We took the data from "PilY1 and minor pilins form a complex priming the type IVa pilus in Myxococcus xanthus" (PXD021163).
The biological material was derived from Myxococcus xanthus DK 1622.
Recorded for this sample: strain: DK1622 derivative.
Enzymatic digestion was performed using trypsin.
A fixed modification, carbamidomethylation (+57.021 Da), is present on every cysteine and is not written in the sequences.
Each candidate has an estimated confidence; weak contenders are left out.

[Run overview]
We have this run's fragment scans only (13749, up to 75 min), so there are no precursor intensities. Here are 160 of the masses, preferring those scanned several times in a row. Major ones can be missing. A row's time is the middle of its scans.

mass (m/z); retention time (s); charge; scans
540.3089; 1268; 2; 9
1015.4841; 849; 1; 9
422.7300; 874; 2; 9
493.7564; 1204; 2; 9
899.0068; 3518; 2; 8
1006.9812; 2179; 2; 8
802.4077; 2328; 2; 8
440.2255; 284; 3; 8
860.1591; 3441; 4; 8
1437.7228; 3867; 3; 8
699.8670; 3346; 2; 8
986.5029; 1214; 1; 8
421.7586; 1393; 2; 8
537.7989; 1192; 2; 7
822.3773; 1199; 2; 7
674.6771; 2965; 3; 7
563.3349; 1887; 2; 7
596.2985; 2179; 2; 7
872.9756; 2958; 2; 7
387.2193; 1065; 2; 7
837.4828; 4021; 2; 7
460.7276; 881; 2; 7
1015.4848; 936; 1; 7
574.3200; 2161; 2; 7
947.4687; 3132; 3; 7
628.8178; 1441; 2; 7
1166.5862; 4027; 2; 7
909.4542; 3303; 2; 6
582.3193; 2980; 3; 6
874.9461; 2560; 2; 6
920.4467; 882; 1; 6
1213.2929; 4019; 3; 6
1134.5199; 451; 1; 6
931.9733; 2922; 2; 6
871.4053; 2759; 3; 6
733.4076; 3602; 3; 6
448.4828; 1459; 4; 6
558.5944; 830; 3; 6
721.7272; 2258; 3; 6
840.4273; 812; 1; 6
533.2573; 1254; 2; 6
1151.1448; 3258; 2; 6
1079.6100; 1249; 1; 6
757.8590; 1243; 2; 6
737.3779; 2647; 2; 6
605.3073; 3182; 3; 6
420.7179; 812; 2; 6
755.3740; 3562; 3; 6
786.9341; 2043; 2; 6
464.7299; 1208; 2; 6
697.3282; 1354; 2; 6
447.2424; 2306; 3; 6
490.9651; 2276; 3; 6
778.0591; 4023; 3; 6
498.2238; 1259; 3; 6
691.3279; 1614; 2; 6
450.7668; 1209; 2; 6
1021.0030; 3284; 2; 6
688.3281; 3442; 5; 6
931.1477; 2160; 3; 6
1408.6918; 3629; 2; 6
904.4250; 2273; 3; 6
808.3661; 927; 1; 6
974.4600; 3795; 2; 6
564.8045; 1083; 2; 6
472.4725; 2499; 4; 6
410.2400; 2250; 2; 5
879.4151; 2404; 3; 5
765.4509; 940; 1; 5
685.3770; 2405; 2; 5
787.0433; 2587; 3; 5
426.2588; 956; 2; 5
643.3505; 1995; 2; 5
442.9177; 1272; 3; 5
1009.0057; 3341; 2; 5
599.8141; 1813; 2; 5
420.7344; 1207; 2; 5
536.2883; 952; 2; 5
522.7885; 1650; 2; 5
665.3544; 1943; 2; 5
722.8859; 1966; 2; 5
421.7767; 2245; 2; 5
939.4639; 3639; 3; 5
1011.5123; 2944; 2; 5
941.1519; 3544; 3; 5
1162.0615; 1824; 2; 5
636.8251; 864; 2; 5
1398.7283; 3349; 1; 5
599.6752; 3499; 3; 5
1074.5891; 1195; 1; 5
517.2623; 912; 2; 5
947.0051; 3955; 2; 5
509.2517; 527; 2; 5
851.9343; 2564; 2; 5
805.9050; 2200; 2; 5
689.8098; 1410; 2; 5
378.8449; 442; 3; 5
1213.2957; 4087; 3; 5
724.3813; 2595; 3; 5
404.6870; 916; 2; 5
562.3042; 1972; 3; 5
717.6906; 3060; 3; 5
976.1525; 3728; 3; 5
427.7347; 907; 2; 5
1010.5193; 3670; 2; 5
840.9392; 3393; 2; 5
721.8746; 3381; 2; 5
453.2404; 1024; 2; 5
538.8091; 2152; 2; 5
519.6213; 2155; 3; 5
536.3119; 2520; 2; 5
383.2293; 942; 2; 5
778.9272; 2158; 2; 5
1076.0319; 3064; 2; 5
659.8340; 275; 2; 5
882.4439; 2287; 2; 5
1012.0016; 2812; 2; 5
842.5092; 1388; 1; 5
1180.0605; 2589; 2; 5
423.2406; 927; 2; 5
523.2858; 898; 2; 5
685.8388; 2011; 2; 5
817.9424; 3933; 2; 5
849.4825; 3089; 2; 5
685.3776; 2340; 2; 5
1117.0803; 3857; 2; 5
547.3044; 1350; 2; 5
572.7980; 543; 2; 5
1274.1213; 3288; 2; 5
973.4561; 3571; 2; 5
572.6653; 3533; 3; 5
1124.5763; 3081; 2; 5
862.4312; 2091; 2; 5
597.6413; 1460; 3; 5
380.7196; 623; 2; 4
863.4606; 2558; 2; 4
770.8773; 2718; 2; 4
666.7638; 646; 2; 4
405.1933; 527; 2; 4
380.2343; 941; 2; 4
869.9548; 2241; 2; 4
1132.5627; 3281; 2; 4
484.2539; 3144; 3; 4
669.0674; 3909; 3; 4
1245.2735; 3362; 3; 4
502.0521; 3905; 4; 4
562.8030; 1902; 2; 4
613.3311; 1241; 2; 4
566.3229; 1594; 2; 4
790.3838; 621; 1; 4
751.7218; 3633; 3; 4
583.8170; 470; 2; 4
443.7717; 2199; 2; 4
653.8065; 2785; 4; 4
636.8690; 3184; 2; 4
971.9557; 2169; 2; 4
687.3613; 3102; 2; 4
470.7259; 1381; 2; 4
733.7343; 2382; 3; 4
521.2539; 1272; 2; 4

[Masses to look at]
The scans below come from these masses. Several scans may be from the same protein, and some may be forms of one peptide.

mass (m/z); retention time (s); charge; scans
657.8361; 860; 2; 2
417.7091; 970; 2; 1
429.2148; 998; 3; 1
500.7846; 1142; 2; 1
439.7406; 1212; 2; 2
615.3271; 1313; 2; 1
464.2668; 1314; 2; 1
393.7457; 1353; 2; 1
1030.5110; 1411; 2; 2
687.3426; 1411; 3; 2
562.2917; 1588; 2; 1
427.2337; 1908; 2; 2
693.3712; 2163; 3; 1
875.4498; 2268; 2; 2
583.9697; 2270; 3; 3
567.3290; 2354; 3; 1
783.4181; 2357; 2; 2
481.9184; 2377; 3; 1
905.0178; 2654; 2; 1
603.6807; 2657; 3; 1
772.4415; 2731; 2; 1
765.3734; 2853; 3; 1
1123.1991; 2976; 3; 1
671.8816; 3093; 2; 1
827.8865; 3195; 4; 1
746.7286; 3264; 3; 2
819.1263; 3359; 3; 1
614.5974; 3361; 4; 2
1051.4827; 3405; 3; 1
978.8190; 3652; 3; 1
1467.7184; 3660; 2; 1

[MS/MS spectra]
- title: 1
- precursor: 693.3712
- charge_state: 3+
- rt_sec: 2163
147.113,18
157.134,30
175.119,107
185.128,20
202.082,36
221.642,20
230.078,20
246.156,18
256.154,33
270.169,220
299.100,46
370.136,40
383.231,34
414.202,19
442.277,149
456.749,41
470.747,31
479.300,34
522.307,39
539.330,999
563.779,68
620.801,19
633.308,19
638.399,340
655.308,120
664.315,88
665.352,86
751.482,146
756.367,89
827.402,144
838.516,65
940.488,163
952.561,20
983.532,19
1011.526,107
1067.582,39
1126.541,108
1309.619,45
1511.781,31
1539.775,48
Rank 1: LQDRQDALADNSLVPPVAR
Probability correct: 0.99
Source protein: cytochrome-c oxidase (coxB, Q1CZF2)
Assignments:
175.119	y1
246.156	y2
442.277	y4
221.642	y4++
539.330	y5
270.169	y5++
638.399	y6
751.482	y7
838.516	y8
952.561	y9
1067.582	y10
756.367	b6
827.402	b7
414.202	b7++
940.488	b8
470.747	b8++
1011.526	b9
1126.541	b10
563.779	b10++
620.801	b11++
664.315	b12++
1539.775	b14
522.307	y5-NH3
1309.619	b12-H2O
655.308	b12-H2O++
983.532	a9
1511.781	a14
157.134	internal-AL-CO
185.128	internal-AL
202.082	internal-NS
230.078	internal-DN

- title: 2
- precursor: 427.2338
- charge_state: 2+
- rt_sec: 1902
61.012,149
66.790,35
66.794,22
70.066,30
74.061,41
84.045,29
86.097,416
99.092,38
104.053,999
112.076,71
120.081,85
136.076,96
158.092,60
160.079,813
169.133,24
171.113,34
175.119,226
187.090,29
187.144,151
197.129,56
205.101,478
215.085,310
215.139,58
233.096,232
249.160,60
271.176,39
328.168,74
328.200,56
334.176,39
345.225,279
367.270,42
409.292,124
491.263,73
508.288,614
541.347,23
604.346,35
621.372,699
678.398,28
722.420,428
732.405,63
Rank 1: MTLYGLR
Probability correct: 0.99
Source protein: Penicillin acylase family protein (MXAN_2906, Q1D8A6)
Assignments:
175.119	y1
345.225	y3
508.288	y4
621.372	y5
722.420	y6
233.096	b2
158.092	y1-NH3
271.176	y2-NH3
328.200	y3-NH3
491.263	y4-NH3
604.346	y5-NH3
215.085	b2-H2O
328.168	b3-H2O
205.101	a2
171.113	internal-GL
187.144	internal-TL-CO
197.129	internal-TL-H2O
215.139	internal-TL
334.176	internal-LYG
74.061	imm(T)
86.097	imm(L/I)
104.053	imm(M)
136.076	imm(Y)

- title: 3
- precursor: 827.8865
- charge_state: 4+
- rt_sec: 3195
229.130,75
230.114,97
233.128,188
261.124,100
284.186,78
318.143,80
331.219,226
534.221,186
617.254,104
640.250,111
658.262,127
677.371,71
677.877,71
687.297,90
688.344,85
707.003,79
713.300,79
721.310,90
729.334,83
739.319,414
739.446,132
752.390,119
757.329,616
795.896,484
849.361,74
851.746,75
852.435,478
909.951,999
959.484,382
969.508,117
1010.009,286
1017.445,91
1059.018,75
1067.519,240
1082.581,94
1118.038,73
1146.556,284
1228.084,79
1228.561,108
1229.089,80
Rank 1: CTGHTTVPYGTDTVDISQACSLIAQWDRR
Probability correct: 0.90
Source protein: Penicillin acylase family protein (MXAN_2906, Q1D8A6)
Assignments:
331.219	y2
688.344	y11++
795.896	y13++
852.435	y14++
909.951	y15++
959.484	y16++
1010.009	y17++
1067.519	y18++
1118.038	y19++
1146.556	y20++
1228.084	y21++
658.262	b6
757.329	b7
1017.445	b9
1059.018	y18-NH3++
640.250	b6-H2O
739.319	b7-H2O
687.297	b13-H2O++
729.334	a7
233.128	internal-PY-CO
261.124	internal-PY
318.143	internal-PYG
534.221	internal-PYGTD

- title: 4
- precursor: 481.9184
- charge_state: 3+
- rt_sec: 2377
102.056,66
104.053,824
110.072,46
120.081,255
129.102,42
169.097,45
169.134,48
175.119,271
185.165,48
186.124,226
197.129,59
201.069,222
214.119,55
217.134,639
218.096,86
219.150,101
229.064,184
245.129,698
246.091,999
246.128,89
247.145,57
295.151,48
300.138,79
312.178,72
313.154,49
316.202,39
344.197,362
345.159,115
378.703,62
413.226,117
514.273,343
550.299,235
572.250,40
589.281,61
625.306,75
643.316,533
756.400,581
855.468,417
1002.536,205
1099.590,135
Rank 1: MNVPFVIETTHR
Probability correct: 0.99
Source protein: ATP-dependent Clp protease proteolytic subunit 2 (clpP2, O30612)
Assignments:
175.119	y1
312.178	y2
413.226	y3
514.273	y4
643.316	y5
756.400	y6
378.703	y6++
855.468	y7
1002.536	y8
1099.590	y9
550.299	y9++
246.091	b2
345.159	b3
589.281	b5
295.151	y2-NH3
625.306	y5-H2O
313.154	y5-H2O++
229.064	b2-NH3
572.250	b5-NH3
218.096	a2
169.134	internal-VP-CO
186.124	internal-NV-CO
197.129	internal-VP
214.119	internal-NV
217.134	internal-PF-CO
219.150	internal-FV-CO
245.129	internal-PF
247.145	internal-FV
344.197	internal-VPF
102.056	imm(E)
104.053	imm(M)
110.072	imm(H)
120.081	imm(F)

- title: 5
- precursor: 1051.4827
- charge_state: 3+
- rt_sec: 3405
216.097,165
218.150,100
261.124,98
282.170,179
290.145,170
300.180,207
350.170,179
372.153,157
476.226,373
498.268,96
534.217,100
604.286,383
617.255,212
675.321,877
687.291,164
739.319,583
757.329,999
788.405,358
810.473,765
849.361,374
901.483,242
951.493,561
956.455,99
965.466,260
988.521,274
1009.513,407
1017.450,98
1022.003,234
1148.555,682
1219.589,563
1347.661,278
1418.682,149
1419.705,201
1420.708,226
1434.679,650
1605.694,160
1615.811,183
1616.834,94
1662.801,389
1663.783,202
Rank 1: CTGHTTVPYGTDTVDISQACSLIAQWDR
Probability correct: 0.99
Source protein: Penicillin acylase family protein (MXAN_2906, Q1D8A6)
Assignments:
290.145	y2
476.226	y3
604.286	y4
675.321	y5
788.405	y6
901.483	y7
988.521	y8
1148.555	y9
1219.589	y10
1347.661	y11
1434.679	y12
1662.801	y14
757.329	b7
1017.450	b9
1605.694	b15
739.319	b7-H2O
687.291	b13-H2O++
216.097	internal-SQ
261.124	internal-PY
534.217	internal-PYGTD

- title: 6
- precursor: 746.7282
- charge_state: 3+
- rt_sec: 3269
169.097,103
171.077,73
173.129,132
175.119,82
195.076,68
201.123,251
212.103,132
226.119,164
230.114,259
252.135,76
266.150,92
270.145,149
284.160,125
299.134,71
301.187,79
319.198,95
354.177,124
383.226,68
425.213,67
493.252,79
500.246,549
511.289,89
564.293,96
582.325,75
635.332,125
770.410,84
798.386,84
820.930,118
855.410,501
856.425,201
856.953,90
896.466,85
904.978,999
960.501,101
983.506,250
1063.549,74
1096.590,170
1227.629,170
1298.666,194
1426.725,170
Rank 1: ISTQPATLQAMLKGYAAGFNR
Probability correct: 0.99
Source protein: Penicillin acylase family protein (MXAN_2906, Q1D8A6)
Assignments:
175.119	y1
493.252	y4
564.293	y5
635.332	y6
798.386	y7
855.410	y8
983.506	y9
1096.590	y10
1227.629	y11
1298.666	y12
1426.725	y13
770.410	y14++
820.930	y15++
904.978	y17++
201.123	b2
896.466	y17-NH3++
960.501	y18-NH3++
284.160	b3-H2O
173.129	a2
169.097	internal-PA
212.103	internal-TQ-H2O
226.119	internal-QP
230.114	internal-TQ
252.135	internal-PAT-H2O
270.145	internal-PAT
383.226	internal-PATL
511.289	internal-PATLQ
582.325	internal-PATLQA

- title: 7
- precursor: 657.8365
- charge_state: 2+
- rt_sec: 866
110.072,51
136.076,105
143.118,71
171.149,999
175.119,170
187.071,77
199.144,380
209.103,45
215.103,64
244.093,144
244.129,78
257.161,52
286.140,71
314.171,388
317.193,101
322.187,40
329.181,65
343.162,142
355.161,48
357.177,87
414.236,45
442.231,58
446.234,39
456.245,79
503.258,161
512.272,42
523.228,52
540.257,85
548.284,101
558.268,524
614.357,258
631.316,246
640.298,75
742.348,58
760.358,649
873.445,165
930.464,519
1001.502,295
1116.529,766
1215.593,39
Rank 1: VVDAGIEQGEAAR
Probability correct: 0.99
Source protein: Lipoprotein (MXAN_3957, Q1D5D6)
Assignments:
175.119	y1
317.193	y3
446.234	y4
503.258	y5
631.316	y6
760.358	y7
873.445	y8
930.464	y9
1001.502	y10
1116.529	y11
1215.593	y12
199.144	b2
314.171	b3
442.231	b5
742.348	y7-H2O
171.149	a2
414.236	a5
187.071	internal-DA
215.103	internal-VD
244.093	internal-DAG
286.140	internal-VDA
343.162	internal-VDAG
357.177	internal-DAGI

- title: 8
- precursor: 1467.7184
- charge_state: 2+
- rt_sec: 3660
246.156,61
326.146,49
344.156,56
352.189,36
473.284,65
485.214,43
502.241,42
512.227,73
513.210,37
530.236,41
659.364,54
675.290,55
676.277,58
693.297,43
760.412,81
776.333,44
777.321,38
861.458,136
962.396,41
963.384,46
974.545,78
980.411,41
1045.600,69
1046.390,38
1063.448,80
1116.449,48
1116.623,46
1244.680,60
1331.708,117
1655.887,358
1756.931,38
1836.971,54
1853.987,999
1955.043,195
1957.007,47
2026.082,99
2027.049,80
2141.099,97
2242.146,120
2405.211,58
Rank 1: AGNTWYTDATPTPNLSQAALTTWNIAR
Probability correct: 0.99
Source protein: Penicillin acylase family protein (MXAN_2906, Q1D8A6)
Assignments:
246.156	y2
473.284	y4
659.364	y5
760.412	y6
861.458	y7
974.545	y8
1116.623	y10
1244.680	y11
1331.708	y12
1655.887	y15
1756.931	y16
1853.987	y17
1955.043	y18
2026.082	y19
2141.099	y20
2242.146	y21
2405.211	y22
344.156	b4
530.236	b5
693.297	b6
980.411	b9
1836.971	y17-NH3
326.146	b4-H2O
512.227	b5-H2O
513.210	b5-NH3
675.290	b6-H2O
676.277	b6-NH3
776.333	b7-H2O
777.321	b7-NH3
962.396	b9-H2O
963.384	b9-NH3
1063.448	b10-H2O
502.241	a5

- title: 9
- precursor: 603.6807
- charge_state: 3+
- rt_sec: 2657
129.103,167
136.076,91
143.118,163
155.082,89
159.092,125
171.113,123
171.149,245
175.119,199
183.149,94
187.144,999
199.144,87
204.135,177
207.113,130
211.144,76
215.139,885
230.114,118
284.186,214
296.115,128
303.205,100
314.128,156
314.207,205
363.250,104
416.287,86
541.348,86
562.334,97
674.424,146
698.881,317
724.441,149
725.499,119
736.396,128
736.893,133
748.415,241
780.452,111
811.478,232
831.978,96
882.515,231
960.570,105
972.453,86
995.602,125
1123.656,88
Rank 1: TLVVGSEGALAHTVVSLR
Probability correct: 0.99
Source protein: TonB-dependent receptor (MXAN_5726, Q1D0F9)
Assignments:
175.119	y1
674.424	y6
811.478	y7
882.515	y8
995.602	y9
1123.656	y11
562.334	y11++
698.881	y14++
748.415	y15++
215.139	b2
314.207	b3
187.144	a2
171.149	internal-VV-CO
199.144	internal-VV

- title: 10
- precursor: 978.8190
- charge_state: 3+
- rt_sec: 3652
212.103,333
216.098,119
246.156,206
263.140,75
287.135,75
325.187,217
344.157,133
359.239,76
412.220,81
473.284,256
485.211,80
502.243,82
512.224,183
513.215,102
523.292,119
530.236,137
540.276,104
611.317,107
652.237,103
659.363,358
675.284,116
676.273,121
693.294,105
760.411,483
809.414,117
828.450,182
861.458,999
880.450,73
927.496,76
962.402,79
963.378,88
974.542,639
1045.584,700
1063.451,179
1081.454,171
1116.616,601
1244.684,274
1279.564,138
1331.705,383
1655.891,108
The same neutral mass as scan 8, at another charge and at about the same time. Shared peaks include scan 8's y5, y6, y7, y8, y10, y11, y12 and y15.
Rank 1: AGNTWYTDATPTPNLSQAALTTWNIAR
Probability correct: 0.99
Source protein: Penicillin acylase family protein (MXAN_2906, Q1D8A6)
Assignments:
246.156	y2
359.239	y3
473.284	y4
659.363	y5
760.411	y6
861.458	y7
974.542	y8
1045.584	y9
523.292	y9++
1116.616	y10
1244.684	y11
1331.705	y12
1655.891	y15
828.450	y15++
927.496	y17++
344.157	b4
530.236	b5
693.294	b6
1081.454	b10
1279.564	b12
512.224	b5-H2O
513.215	b5-NH3
675.284	b6-H2O
676.273	b6-NH3
962.402	b9-H2O
963.378	b9-NH3
1063.451	b10-H2O
502.243	a5
212.103	internal-PN
216.098	internal-NT
287.135	internal-SQA
325.187	internal-PNL
412.220	internal-PNLS
540.276	internal-PNLSQ
611.317	internal-PNLSQA

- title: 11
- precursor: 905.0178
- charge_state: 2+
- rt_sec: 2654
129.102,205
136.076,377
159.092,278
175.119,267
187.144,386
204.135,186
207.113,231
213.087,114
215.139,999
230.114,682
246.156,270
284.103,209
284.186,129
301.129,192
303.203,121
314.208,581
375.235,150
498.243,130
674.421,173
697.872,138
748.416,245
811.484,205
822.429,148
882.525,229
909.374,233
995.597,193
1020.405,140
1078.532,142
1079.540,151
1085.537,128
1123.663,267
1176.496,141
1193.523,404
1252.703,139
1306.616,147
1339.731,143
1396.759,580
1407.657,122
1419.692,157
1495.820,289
Same neutral mass as scan 9, in a different charge state and at about the same time. The peaks in common include scan 9's b3, y1, y6, y7, y8, y9, y11 and y15++.
Rank 1: TLVVGSEGALAHTVVSLR
Probability correct: 0.99
Source protein: TonB-dependent receptor (MXAN_5726, Q1D0F9)
Assignments:
175.119	y1
375.235	y3
674.421	y6
811.484	y7
882.525	y8
995.597	y9
1123.663	y11
1252.703	y12
1339.731	y13
1396.759	y14
1495.820	y15
748.416	y15++
215.139	b2
314.208	b3
187.144	a2

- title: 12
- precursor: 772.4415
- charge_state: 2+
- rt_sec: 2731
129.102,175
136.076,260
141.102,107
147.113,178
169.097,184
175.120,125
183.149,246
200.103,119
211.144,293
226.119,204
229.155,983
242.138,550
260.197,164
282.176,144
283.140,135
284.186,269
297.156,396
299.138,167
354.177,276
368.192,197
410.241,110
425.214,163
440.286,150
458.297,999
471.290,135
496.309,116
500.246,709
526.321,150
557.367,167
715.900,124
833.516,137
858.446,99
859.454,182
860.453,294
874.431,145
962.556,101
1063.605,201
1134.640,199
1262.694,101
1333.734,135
Rank 1: LPAQATEYIVPTLK
Probability correct: 0.99
Source protein: cytochrome-c oxidase (coxB, Q1CZF2)
Assignments:
147.113	y1
260.197	y2
458.297	y4
557.367	y5
833.516	y7
962.556	y8
1063.605	y9
1134.640	y10
1262.694	y11
1333.734	y12
715.900	y13++
211.144	b2
410.241	b4
874.431	b8
129.102	y1-H2O
440.286	y4-H2O
183.149	a2
141.102	internal-PA-CO
169.097	internal-PA
200.103	internal-AQ
297.156	internal-PAQ
368.192	internal-PAQA
136.076	imm(Y)

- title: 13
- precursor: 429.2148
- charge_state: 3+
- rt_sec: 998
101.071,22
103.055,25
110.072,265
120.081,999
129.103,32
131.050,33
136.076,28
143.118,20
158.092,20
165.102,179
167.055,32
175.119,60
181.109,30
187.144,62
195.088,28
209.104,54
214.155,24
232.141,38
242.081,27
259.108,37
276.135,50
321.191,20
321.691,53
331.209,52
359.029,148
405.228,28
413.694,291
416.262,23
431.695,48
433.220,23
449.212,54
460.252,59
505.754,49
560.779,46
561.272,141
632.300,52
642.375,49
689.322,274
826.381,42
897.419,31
Rank 1: FQLAHGGDEVGR
Probability correct: 0.99
Source protein: Lipoprotein (MXAN_3957, Q1D5D6)
Assignments:
175.119	y1
232.141	y2
331.209	y3
632.300	y6
689.322	y7
897.419	y9
449.212	y9++
505.754	y10++
276.135	b2
460.252	b4
826.381	b8
413.694	b8++
158.092	y1-NH3
560.779	y11-H2O++
561.272	y11-NH3++
259.108	b2-NH3
181.109	internal-AH-CO
195.088	internal-HG
209.104	internal-AH
101.071	imm(Q)
110.072	imm(H)
120.081	imm(F)

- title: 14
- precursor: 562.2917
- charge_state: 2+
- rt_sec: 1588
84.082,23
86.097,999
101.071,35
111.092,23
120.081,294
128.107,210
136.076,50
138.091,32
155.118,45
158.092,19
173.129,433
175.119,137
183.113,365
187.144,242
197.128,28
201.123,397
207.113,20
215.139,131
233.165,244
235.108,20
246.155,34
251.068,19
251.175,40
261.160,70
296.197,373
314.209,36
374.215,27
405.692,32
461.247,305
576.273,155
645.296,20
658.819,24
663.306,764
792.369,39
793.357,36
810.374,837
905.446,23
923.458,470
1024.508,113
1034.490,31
Rank 1: VTLFSDSQAR
Probability correct: 0.99
Source protein: Lipoprotein (MXAN_6418, Q1CYI1)
Assignments:
175.119	y1
246.155	y2
374.215	y3
461.247	y4
576.273	y5
663.306	y6
810.374	y7
405.692	y7++
923.458	y8
1024.508	y9
201.123	b2
314.209	b3
158.092	y1-NH3
645.296	y6-H2O
792.369	y7-H2O
905.446	y8-H2O
183.113	b2-H2O
296.197	b3-H2O
173.129	a2
187.144	internal-TL-CO
197.128	internal-TL-H2O
207.113	internal-FS-CO
215.139	internal-TL
233.165	internal-LF-CO
235.108	internal-FS
261.160	internal-LF
86.097	imm(L/I)
101.071	imm(Q)
120.081	imm(F)

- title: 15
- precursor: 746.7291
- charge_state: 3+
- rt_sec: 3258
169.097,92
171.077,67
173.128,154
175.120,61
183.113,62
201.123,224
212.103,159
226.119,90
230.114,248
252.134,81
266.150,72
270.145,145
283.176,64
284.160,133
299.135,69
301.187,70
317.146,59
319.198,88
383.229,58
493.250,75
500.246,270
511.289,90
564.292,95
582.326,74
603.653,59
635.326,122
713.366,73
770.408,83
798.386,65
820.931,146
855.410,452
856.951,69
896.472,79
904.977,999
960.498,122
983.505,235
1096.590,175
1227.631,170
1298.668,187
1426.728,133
The same precursor as scan 6 and at about the same time. Recurring here: scan 6's y9, y10, y11, y12, y13, y14++, y15++ and y17++.
Rank 1: ISTQPATLQAMLKGYAAGFNR
Probability correct: 0.99
Source protein: Penicillin acylase family protein (MXAN_2906, Q1D8A6)
Assignments:
175.120	y1
493.250	y4
564.292	y5
635.326	y6
798.386	y7
855.410	y8
983.505	y9
1096.590	y10
1227.631	y11
1298.668	y12
1426.728	y13
770.408	y14++
820.931	y15++
904.977	y17++
201.123	b2
896.472	y17-NH3++
960.498	y18-NH3++
183.113	b2-H2O
284.160	b3-H2O
173.128	a2
169.097	internal-PA
212.103	internal-TQ-H2O
226.119	internal-QP
230.114	internal-TQ
252.134	internal-PAT-H2O
270.145	internal-PAT
299.135	internal-STQ-H2O
317.146	internal-STQ
383.229	internal-PATL
511.289	internal-PATLQ
582.326	internal-PATLQA

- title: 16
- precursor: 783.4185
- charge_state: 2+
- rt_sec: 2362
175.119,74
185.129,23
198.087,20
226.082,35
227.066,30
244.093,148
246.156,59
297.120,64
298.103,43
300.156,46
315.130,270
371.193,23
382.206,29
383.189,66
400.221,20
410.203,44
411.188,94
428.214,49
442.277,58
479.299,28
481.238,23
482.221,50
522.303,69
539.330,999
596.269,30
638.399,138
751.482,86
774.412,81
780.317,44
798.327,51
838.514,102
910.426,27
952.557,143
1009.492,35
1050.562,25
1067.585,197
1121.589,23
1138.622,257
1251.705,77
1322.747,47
Compared with scan 1, this peptide measures about 512.27 Da lighter. The peaks in common include that scan's y2, y4, y5, y6, y7, y8, y9 and y10. Moved by the same mass: scan 1's b6 to 244.093 (b2 here), b7 to 315.130 (b3 here), b8 to 428.214 (b4 here).
Rank 1: QDALADNSLVPPVAR
Probability correct: 0.99
Source protein: cytochrome-c oxidase (coxB, Q1CZF2)
Assignments:
175.119	y1
246.156	y2
442.277	y4
539.330	y5
638.399	y6
751.482	y7
838.514	y8
952.557	y9
1067.585	y10
1138.622	y11
1251.705	y12
1322.747	y13
244.093	b2
315.130	b3
428.214	b4
522.303	y5-NH3
1050.562	y10-NH3
1121.589	y11-NH3
226.082	b2-H2O
227.066	b2-NH3
297.120	b3-H2O
298.103	b3-NH3
410.203	b4-H2O
411.188	b4-NH3
481.238	b5-H2O
482.221	b5-NH3
596.269	b6-H2O
798.327	b8-NH3
910.426	b9-H2O
1009.492	b10-H2O
400.221	a4
774.412	precursor-H2O++
185.129	internal-AL
300.156	internal-DAL
371.193	internal-DALA

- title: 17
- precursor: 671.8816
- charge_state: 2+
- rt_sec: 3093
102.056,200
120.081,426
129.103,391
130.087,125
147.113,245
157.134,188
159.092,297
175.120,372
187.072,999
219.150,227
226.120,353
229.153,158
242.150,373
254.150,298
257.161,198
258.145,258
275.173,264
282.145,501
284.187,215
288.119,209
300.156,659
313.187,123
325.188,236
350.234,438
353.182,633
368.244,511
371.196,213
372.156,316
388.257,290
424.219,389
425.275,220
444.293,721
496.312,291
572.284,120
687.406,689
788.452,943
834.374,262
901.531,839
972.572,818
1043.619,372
Rank 1: EGLAALTGELLQK
Probability correct: 0.99
Source protein: Peptidase, M16 (Pitrilysin) family (MXAN_0792, Q1DE68)
Assignments:
147.113	y1
275.173	y2
388.257	y3
687.406	y6
788.452	y7
901.531	y8
972.572	y9
1043.619	y10
187.072	b2
300.156	b3
371.196	b4
129.103	y1-H2O
130.087	y1-NH3
257.161	y2-H2O
258.145	y2-NH3
282.145	b3-H2O
353.182	b4-H2O
424.219	b5-H2O
102.056	a1
242.150	internal-LQ
288.119	internal-TGE
313.187	internal-GLAA

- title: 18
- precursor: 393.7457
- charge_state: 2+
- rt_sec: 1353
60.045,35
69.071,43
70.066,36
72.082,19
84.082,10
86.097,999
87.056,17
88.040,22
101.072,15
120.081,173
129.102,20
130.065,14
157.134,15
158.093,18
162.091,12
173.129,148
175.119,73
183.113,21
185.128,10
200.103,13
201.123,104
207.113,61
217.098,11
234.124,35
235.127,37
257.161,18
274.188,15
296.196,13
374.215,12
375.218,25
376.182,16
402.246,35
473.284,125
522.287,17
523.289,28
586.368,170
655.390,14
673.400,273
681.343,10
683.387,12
Rank 1: ISLAQVR
Probability correct: 0.99
Source protein: Kinesin (MXAN_3009, Q1D805)
Assignments:
175.119	y1
274.188	y2
402.246	y3
473.284	y4
586.368	y5
673.400	y6
201.123	b2
158.093	y1-NH3
257.161	y2-NH3
655.390	y6-H2O
183.113	b2-H2O
296.196	b3-H2O
173.129	a2
157.134	internal-LA-CO
185.128	internal-LA
200.103	internal-AQ
60.045	imm(S)
72.082	imm(V)
86.097	imm(L/I)
101.072	imm(Q)

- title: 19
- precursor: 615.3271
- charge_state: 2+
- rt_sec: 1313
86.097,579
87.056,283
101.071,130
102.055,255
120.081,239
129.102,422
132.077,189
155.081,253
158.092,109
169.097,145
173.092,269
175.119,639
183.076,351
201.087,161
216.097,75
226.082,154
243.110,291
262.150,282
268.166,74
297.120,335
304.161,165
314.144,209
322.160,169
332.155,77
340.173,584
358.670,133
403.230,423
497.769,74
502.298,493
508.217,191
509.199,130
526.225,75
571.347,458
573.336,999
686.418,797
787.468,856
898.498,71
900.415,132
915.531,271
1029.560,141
Rank 1: EANQTLAVVER
Probability correct: 0.99
Source protein: Triosephosphate isomerase (tpiA, Q1D8I9)
Assignments:
175.119	y1
304.161	y2
403.230	y3
502.298	y4
573.336	y5
686.418	y6
787.468	y7
915.531	y8
1029.560	y9
201.087	b2
158.092	y1-NH3
898.498	y8-NH3
183.076	b2-H2O
297.120	b3-H2O
526.225	b5-H2O
102.055	a1
173.092	a2
243.110	internal-NQ
314.144	internal-ANQ
86.097	imm(L/I)
87.056	imm(N)
101.071	imm(Q)

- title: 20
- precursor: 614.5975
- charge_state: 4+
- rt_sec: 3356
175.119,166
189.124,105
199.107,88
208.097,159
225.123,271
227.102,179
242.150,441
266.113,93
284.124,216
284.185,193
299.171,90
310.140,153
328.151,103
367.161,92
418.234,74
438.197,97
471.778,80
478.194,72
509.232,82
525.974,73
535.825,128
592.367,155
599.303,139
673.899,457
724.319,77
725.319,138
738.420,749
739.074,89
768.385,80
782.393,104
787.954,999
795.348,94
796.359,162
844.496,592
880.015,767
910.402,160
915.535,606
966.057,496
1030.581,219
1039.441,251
Rank 1: LQGPETAAIVEYIKSLRTPNVR
Probability correct: 0.99
Source protein: cytochrome-c oxidase (coxB, Q1CZF2)
Assignments:
175.119	y1
471.778	y8++
535.825	y9++
592.367	y10++
673.899	y11++
738.420	y12++
787.954	y13++
844.496	y14++
880.015	y15++
915.535	y16++
966.057	y17++
1030.581	y18++
242.150	b2
299.171	b3
768.385	b8
225.123	b2-NH3
199.107	internal-TP
227.102	internal-PE
266.113	internal-GPE-H2O
284.124	internal-GPE
310.140	internal-PET-H2O
328.151	internal-PET

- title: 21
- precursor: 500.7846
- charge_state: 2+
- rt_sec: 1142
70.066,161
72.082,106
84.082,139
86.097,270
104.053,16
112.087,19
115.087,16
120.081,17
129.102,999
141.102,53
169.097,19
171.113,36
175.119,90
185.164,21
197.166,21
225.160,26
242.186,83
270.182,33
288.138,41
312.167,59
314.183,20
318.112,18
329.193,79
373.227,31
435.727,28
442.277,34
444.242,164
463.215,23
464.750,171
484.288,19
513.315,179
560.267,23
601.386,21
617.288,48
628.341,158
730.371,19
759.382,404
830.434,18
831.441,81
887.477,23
Rank 1: IKMDALPGR
Probability correct: 0.80
Lower-ranked matches: LKMDALPGR 0.15
Source protein: cytochrome-c oxidase (coxB, Q1CZF2)
Assignments, taking the likeliest candidate:
175.119	y1
329.193	y3
442.277	y4
513.315	y5
628.341	y6
759.382	y7
887.477	y8
444.242	y8++
242.186	b2
373.227	b3
312.167	y3-NH3
435.727	y8-NH3++
225.160	b2-NH3
318.112	internal-MDA
70.066	imm(P)
84.082	imm(K-NH3)
86.097	imm(L/I)
104.053	imm(M)
112.087	imm(R-NH3)

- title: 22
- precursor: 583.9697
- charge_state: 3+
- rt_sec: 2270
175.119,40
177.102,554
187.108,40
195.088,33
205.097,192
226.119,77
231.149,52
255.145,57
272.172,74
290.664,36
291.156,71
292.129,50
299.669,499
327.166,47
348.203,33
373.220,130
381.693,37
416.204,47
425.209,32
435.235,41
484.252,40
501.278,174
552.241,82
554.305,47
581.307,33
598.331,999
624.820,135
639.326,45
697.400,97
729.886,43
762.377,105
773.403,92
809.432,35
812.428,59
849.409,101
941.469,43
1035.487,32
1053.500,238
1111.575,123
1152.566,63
Rank 1: GFSPLHGLEDVPQTPR
Probability correct: 0.99
Source protein: Penicillin acylase family protein (MXAN_2906, Q1D8A6)
Assignments:
175.119	y1
272.172	y2
373.220	y3
501.278	y4
598.331	y5
299.669	y5++
697.400	y6
812.428	y7
941.469	y8
1111.575	y10
624.820	y11++
729.886	y13++
773.403	y14++
205.097	b2
292.129	b3
639.326	b6
809.432	b8
1053.500	b10
1152.566	b11
255.145	y2-NH3
581.307	y5-NH3
290.664	y5-H2O++
291.156	y5-NH3++
484.252	b5-H2O
1035.487	b10-H2O
177.102	a2
195.088	internal-HG
226.119	internal-PQ
327.166	internal-PQT
348.203	internal-PLH
435.235	internal-SPLH

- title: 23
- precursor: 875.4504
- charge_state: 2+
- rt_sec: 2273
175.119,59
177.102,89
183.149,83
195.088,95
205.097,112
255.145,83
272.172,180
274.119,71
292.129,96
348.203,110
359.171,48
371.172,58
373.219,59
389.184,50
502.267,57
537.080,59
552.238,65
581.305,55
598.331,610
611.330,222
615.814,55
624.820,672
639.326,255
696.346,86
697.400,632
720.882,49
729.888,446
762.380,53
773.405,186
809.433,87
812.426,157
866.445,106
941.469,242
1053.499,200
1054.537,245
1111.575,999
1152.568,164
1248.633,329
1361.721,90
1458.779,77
The same neutral mass as scan 22, at another charge and at about the same time. Recurring here: scan 22's y5, y6, y7, y8, y10, y11++, y13++ and y14++.
Rank 1: GFSPLHGLEDVPQTPR
Probability correct: 0.99
Source protein: Penicillin acylase family protein (MXAN_2906, Q1D8A6)
Assignments:
175.119	y1
272.172	y2
373.219	y3
598.331	y5
697.400	y6
812.426	y7
941.469	y8
1111.575	y10
1248.633	y11
624.820	y11++
1361.721	y12
1458.779	y13
729.888	y13++
773.405	y14++
205.097	b2
292.129	b3
389.184	b4
502.267	b5
639.326	b6
696.346	b7
809.433	b8
1053.499	b10
1152.568	b11
255.145	y2-NH3
581.305	y5-NH3
615.814	y11-H2O++
720.882	y13-H2O++
274.119	b3-H2O
371.172	b4-H2O
177.102	a2
611.330	a6
866.445	precursor-H2O++
195.088	internal-HG
348.203	internal-PLH

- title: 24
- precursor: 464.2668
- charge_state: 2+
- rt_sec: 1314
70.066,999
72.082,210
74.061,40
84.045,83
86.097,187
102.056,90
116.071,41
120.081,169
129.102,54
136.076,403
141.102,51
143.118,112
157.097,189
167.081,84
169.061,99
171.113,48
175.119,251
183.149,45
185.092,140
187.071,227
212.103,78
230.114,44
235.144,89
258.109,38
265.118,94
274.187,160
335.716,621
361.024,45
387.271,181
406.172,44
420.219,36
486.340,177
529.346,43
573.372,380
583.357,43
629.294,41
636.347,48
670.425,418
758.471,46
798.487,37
Rank 1: EGAPSVLVR
Probability correct: 0.99
Source protein: Cytochrome c-type biogenesis protein CcmE (ccmE, Q1D7C0)
Assignments:
175.119	y1
274.187	y2
387.271	y3
486.340	y4
573.372	y5
670.425	y6
335.716	y6++
798.487	y8
187.071	b2
258.109	b3
169.061	b2-H2O
102.056	a1
230.114	a3
157.097	internal-PS-CO
167.081	internal-PS-H2O
185.092	internal-PS
70.066	imm(P)
72.082	imm(V)
84.045	imm(E-H2O)
86.097	imm(L/I)

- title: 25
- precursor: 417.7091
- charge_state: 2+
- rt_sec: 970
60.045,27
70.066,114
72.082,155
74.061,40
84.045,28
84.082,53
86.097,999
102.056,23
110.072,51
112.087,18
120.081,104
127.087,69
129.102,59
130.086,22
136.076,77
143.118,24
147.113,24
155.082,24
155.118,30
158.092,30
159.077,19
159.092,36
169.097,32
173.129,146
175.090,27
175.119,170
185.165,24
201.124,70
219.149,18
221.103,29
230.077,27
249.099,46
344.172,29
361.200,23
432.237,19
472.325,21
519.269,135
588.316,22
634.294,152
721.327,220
Rank 1: LSDSAWR
Probability correct: 0.99
Source protein: Kinesin (MXAN_3009, Q1D805)
Assignments:
175.119	y1
361.200	y2
432.237	y3
519.269	y4
634.294	y5
721.327	y6
201.124	b2
158.092	y1-NH3
344.172	y2-NH3
173.129	a2
159.077	internal-SA
60.045	imm(S)
86.097	imm(L/I)
112.087	imm(R-NH3)
159.092	imm(W)

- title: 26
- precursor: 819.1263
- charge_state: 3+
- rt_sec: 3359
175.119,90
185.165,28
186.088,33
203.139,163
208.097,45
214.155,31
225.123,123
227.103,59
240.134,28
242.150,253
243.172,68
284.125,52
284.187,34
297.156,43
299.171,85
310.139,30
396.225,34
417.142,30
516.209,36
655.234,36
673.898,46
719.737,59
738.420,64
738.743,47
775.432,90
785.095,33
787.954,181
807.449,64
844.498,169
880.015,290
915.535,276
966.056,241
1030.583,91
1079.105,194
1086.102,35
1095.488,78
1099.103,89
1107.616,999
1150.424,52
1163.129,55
Same neutral mass as scan 20, at another charge and at about the same time. The peaks in common include scan 20's y11++, y12++, y13++, y14++, y15++, y16++, y17++ and y18++.
Rank 1: LQGPETAAIVEYIKSLRTPNVR
Probability correct: 0.99
Source protein: cytochrome-c oxidase (coxB, Q1CZF2)
Assignments:
175.119	y1
673.898	y11++
738.420	y12++
787.954	y13++
844.498	y14++
880.015	y15++
915.535	y16++
966.056	y17++
1030.583	y18++
1079.105	y19++
719.737	y19+++
1107.616	y20++
738.743	y20+++
242.150	b2
299.171	b3
396.225	b4
1099.103	y20-NH3++
1163.129	y21-NH3++
225.123	b2-NH3
214.155	a2
186.088	internal-QG
227.103	internal-PE
284.125	internal-GPE

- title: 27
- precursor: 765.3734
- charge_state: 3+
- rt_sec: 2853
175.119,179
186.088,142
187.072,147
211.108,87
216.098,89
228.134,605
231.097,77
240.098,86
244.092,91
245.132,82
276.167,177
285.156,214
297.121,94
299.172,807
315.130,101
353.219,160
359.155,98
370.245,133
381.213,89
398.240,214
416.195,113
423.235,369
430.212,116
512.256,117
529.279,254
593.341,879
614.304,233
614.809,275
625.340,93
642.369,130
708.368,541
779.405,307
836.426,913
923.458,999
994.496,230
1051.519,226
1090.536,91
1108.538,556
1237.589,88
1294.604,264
Rank 1: LNAVMLTEQGEGGASGADGLFTR
Probability correct: 0.99
Source protein: Penicillin acylase family protein (MXAN_2906, Q1D8A6)
Assignments:
175.119	y1
276.167	y2
423.235	y3
593.341	y5
708.368	y6
779.405	y7
836.426	y8
923.458	y9
994.496	y10
1051.519	y11
1108.538	y12
1237.589	y13
1294.604	y14
228.134	b2
299.172	b3
398.240	b4
529.279	b5
642.369	b6
1090.536	y12-H2O
211.108	b2-NH3
381.213	b4-NH3
512.256	b5-NH3
625.340	b6-NH3
370.245	a4
186.088	internal-NA
187.072	internal-GE
216.098	internal-GAS
231.097	internal-TE
244.092	internal-GEG
245.132	internal-ML
285.156	internal-NAV
297.121	internal-EQG-H2O
315.130	internal-EQG
359.155	internal-TEQ
416.195	internal-NAVM

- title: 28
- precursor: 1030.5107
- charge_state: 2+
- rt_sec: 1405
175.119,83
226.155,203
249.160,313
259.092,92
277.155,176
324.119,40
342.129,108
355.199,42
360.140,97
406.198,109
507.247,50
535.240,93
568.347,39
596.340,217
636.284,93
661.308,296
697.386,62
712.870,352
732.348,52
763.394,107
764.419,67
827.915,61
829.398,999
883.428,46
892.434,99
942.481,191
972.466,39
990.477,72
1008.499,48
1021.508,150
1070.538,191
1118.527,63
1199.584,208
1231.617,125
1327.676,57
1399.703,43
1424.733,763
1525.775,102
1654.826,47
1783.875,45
Rank 1: YIEETPKEQLPAPCTGAR
Probability correct: 0.99
Source protein: Penicillin acylase family protein (MXAN_2906, Q1D8A6)
Assignments:
175.119	y1
661.308	y6
732.348	y7
829.398	y8
942.481	y9
1070.538	y10
1199.584	y11
1327.676	y12
1424.733	y13
712.870	y13++
1525.775	y14
763.394	y14++
1654.826	y15
827.915	y15++
1783.875	y16
892.434	y16++
277.155	b2
406.198	b3
535.240	b4
636.284	b5
990.477	b8
1118.527	b9
1231.617	b10
1399.703	b12
883.428	y16-H2O++
972.466	b8-H2O
249.160	a2
507.247	a4
1021.508	precursor-H2O++
226.155	internal-PK
259.092	internal-EE
342.129	internal-EET-H2O
355.199	internal-PKE
360.140	internal-EET
596.340	internal-PKEQL

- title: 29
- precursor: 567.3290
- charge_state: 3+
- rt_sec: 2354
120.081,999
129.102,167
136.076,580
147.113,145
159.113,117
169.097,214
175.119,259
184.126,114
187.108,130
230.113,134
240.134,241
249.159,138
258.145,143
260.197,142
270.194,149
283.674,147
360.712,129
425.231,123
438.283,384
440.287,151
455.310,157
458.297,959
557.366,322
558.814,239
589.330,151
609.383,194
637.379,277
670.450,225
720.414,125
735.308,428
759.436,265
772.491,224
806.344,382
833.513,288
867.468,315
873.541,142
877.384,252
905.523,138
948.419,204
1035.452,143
Against scan 12, the neutral mass is about 156.10 Da heavier. Shared peaks include that scan's y1, y2, y4, y5 and y7.
Rank 1: RLPAQATEYIVPTLK
Probability correct: 0.99
Source protein: cytochrome-c oxidase (coxB, Q1CZF2)
Assignments:
147.113	y1
260.197	y2
458.297	y4
557.366	y5
670.450	y6
833.513	y7
270.194	b2
184.126	b3++
438.283	b4
283.674	b5++
637.379	b6
867.468	b8
129.102	y1-H2O
440.287	y4-H2O
558.814	y10-H2O++
175.119	b3-H2O++
720.414	b7-H2O
360.712	b7-H2O++
425.231	b8-H2O++
609.383	a6
169.097	internal-PA
136.076	imm(Y)

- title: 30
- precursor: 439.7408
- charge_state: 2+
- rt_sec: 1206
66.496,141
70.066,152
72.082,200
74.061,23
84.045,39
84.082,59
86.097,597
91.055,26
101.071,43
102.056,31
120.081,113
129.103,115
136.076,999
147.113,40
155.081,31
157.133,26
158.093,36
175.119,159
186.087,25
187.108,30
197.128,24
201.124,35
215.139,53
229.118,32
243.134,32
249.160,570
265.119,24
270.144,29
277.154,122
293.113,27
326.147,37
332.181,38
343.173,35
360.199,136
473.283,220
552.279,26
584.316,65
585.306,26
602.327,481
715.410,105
Rank 1: YLELGQR
Probability correct: 0.99
Source protein: Lipoprotein (MXAN_3957, Q1D5D6)
Assignments:
175.119	y1
360.199	y3
473.283	y4
602.327	y5
715.410	y6
277.154	b2
158.093	y1-NH3
343.173	y3-NH3
584.316	y5-H2O
249.160	a2
186.087	internal-GQ
215.139	internal-LE-CO
243.134	internal-LE
84.045	imm(E-H2O)
86.097	imm(L/I)
101.071	imm(Q)
102.056	imm(E)
136.076	imm(Y)

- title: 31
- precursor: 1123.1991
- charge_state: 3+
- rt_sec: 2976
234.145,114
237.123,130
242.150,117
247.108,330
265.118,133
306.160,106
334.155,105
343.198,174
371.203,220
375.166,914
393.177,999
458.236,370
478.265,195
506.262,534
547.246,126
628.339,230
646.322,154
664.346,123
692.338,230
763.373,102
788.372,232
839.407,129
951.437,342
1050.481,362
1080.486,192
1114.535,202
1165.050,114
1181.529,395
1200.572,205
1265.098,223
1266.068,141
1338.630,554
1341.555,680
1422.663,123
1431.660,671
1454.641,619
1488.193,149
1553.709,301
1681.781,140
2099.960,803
Rank 1: YTQIWFEATKPGTYQVLCTEYCGLSHSK
Probability correct: 0.99
Source protein: cytochrome-c oxidase (coxB, Q1CZF2)
Assignments:
234.145	y2
371.203	y3
458.236	y4
628.339	y6
788.372	y7
951.437	y8
1080.486	y9
1181.529	y10
1341.555	y11
1454.641	y12
1553.709	y13
1681.781	y14
2099.960	y18
1050.481	y18++
1114.535	y19++
1165.050	y20++
1200.572	y21++
1265.098	y22++
1338.630	y23++
1431.660	y24++
1488.193	y25++
265.118	b2
393.177	b3
506.262	b4
692.338	b5
839.407	b6
306.160	y6-NH3++
1422.663	y24-H2O++
247.108	b2-H2O
375.166	b3-H2O
237.123	a2
478.265	a4
664.346	a5
242.150	internal-QI
334.155	internal-WF
343.198	internal-TQI
646.322	internal-PGTYQV

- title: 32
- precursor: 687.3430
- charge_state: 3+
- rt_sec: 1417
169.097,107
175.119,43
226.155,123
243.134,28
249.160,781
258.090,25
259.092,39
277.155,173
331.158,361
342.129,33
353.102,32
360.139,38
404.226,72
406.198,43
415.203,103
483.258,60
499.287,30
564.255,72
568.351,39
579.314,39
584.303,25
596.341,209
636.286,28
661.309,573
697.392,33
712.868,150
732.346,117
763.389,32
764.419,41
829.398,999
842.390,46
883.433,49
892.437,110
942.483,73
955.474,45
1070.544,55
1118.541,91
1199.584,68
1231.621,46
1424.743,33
The same neutral mass as scan 28, in a different charge state and at about the same time. The peaks in common include scan 28's y8, y9, y10, y11, y13, y13++, y14++ and y16++.
Rank 1: YIEETPKEQLPAPCTGAR
Probability correct: 0.99
Source protein: Penicillin acylase family protein (MXAN_2906, Q1D8A6)
Assignments:
175.119	y1
404.226	y4
564.255	y5
661.309	y6
331.158	y6++
732.346	y7
829.398	y8
415.203	y8++
942.483	y9
1070.544	y10
1199.584	y11
1424.743	y13
712.868	y13++
763.389	y14++
892.437	y16++
277.155	b2
406.198	b3
636.286	b5
1118.541	b9
1231.621	b10
883.433	y16-H2O++
249.160	a2
169.097	internal-PA
226.155	internal-PK
243.134	internal-IE
258.090	internal-PC
259.092	internal-EE
342.129	internal-EET-H2O
360.139	internal-EET
483.258	internal-PKEQ
499.287	internal-KEQL
596.341	internal-PKEQL

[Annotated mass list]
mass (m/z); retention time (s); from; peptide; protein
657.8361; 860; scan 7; VVDAGIEQGEAAR; Lipoprotein (Q1D5D6)
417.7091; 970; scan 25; LSDSAWR; Kinesin (Q1D805)
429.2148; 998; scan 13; FQLAHGGDEVGR; Lipoprotein (Q1D5D6)
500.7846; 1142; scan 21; IKMDALPGR (I or L uncertain); coxB
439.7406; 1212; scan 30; YLELGQR; Lipoprotein (Q1D5D6)
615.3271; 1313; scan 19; EANQTLAVVER; tpiA
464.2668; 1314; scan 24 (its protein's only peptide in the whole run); EGAPSVLVR; ccmE (rests on one peptide)
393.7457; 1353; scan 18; ISLAQVR; Kinesin (Q1D805)
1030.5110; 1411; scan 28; YIEETPKEQLPAPCTGAR; Penicillin acylase family protein (Q1D8A6)
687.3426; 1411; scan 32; YIEETPKEQLPAPCTGAR; Penicillin acylase family protein (Q1D8A6)
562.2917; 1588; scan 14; VTLFSDSQAR; Lipoprotein (Q1CYI1)
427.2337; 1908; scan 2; MTLYGLR; Penicillin acylase family protein (Q1D8A6)
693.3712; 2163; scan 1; LQDRQDALADNSLVPPVAR; coxB
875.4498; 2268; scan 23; GFSPLHGLEDVPQTPR; Penicillin acylase family protein (Q1D8A6)
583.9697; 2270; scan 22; GFSPLHGLEDVPQTPR; Penicillin acylase family protein (Q1D8A6)
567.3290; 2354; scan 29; RLPAQATEYIVPTLK; coxB
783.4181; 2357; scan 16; QDALADNSLVPPVAR; coxB
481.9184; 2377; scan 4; MNVPFVIETTHR; clpP2
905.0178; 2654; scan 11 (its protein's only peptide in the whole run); TLVVGSEGALAHTVVSLR; TonB-dependent receptor (Q1D0F9) (rests on one peptide)
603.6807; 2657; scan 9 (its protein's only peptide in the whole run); TLVVGSEGALAHTVVSLR; TonB-dependent receptor (Q1D0F9) (rests on one peptide)
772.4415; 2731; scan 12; LPAQATEYIVPTLK; coxB
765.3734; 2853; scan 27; LNAVMLTEQGEGGASGADGLFTR; Penicillin acylase family protein (Q1D8A6)
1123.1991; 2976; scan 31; YTQIWFEATKPGTYQVLCTEYCGLSHSK; coxB
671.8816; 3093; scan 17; EGLAALTGELLQK; Peptidase, M16 (Pitrilysin) family (Q1DE68)
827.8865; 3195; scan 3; CTGHTTVPYGTDTVDISQACSLIAQWDRR; Penicillin acylase family protein (Q1D8A6)
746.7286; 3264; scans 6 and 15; ISTQPATLQAMLKGYAAGFNR; Penicillin acylase family protein (Q1D8A6)
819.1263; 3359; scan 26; LQGPETAAIVEYIKSLRTPNVR; coxB
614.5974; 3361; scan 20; LQGPETAAIVEYIKSLRTPNVR; coxB
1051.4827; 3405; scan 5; CTGHTTVPYGTDTVDISQACSLIAQWDR; Penicillin acylase family protein (Q1D8A6)
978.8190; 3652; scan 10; AGNTWYTDATPTPNLSQAALTTWNIAR; Penicillin acylase family protein (Q1D8A6)
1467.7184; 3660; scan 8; AGNTWYTDATPTPNLSQAALTTWNIAR; Penicillin acylase family protein (Q1D8A6)

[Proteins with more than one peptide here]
- Scans 1, 12, 16, 20, 21, 26, 29 and 31: 7 peptides of cytochrome-c oxidase (coxB, Q1CZF2). These scans cover residues 54-68, 156-192, 217-235 and 314-335 of its 348 residues.
- Scans 2, 3, 5, 6, 8, 10, 15, 22, 23, 27, 28 and 32: 8 peptides of Penicillin acylase family protein (MXAN_2906, Q1D8A6). These scans cover residues 122-160, 298-304, 417-443, 515-530, 533-555 and 581-609 of its 823 residues.
- Scans 7, 13 and 30: 3 peptides of Lipoprotein (MXAN_3957, Q1D5D6). These scans cover residues 51-63 and 127-145 of its 303 residues.
- Scans 18 and 25: 2 peptides of Kinesin (MXAN_3009, Q1D805). These scans cover residues 129-135 and 317-323 of its 760 residues.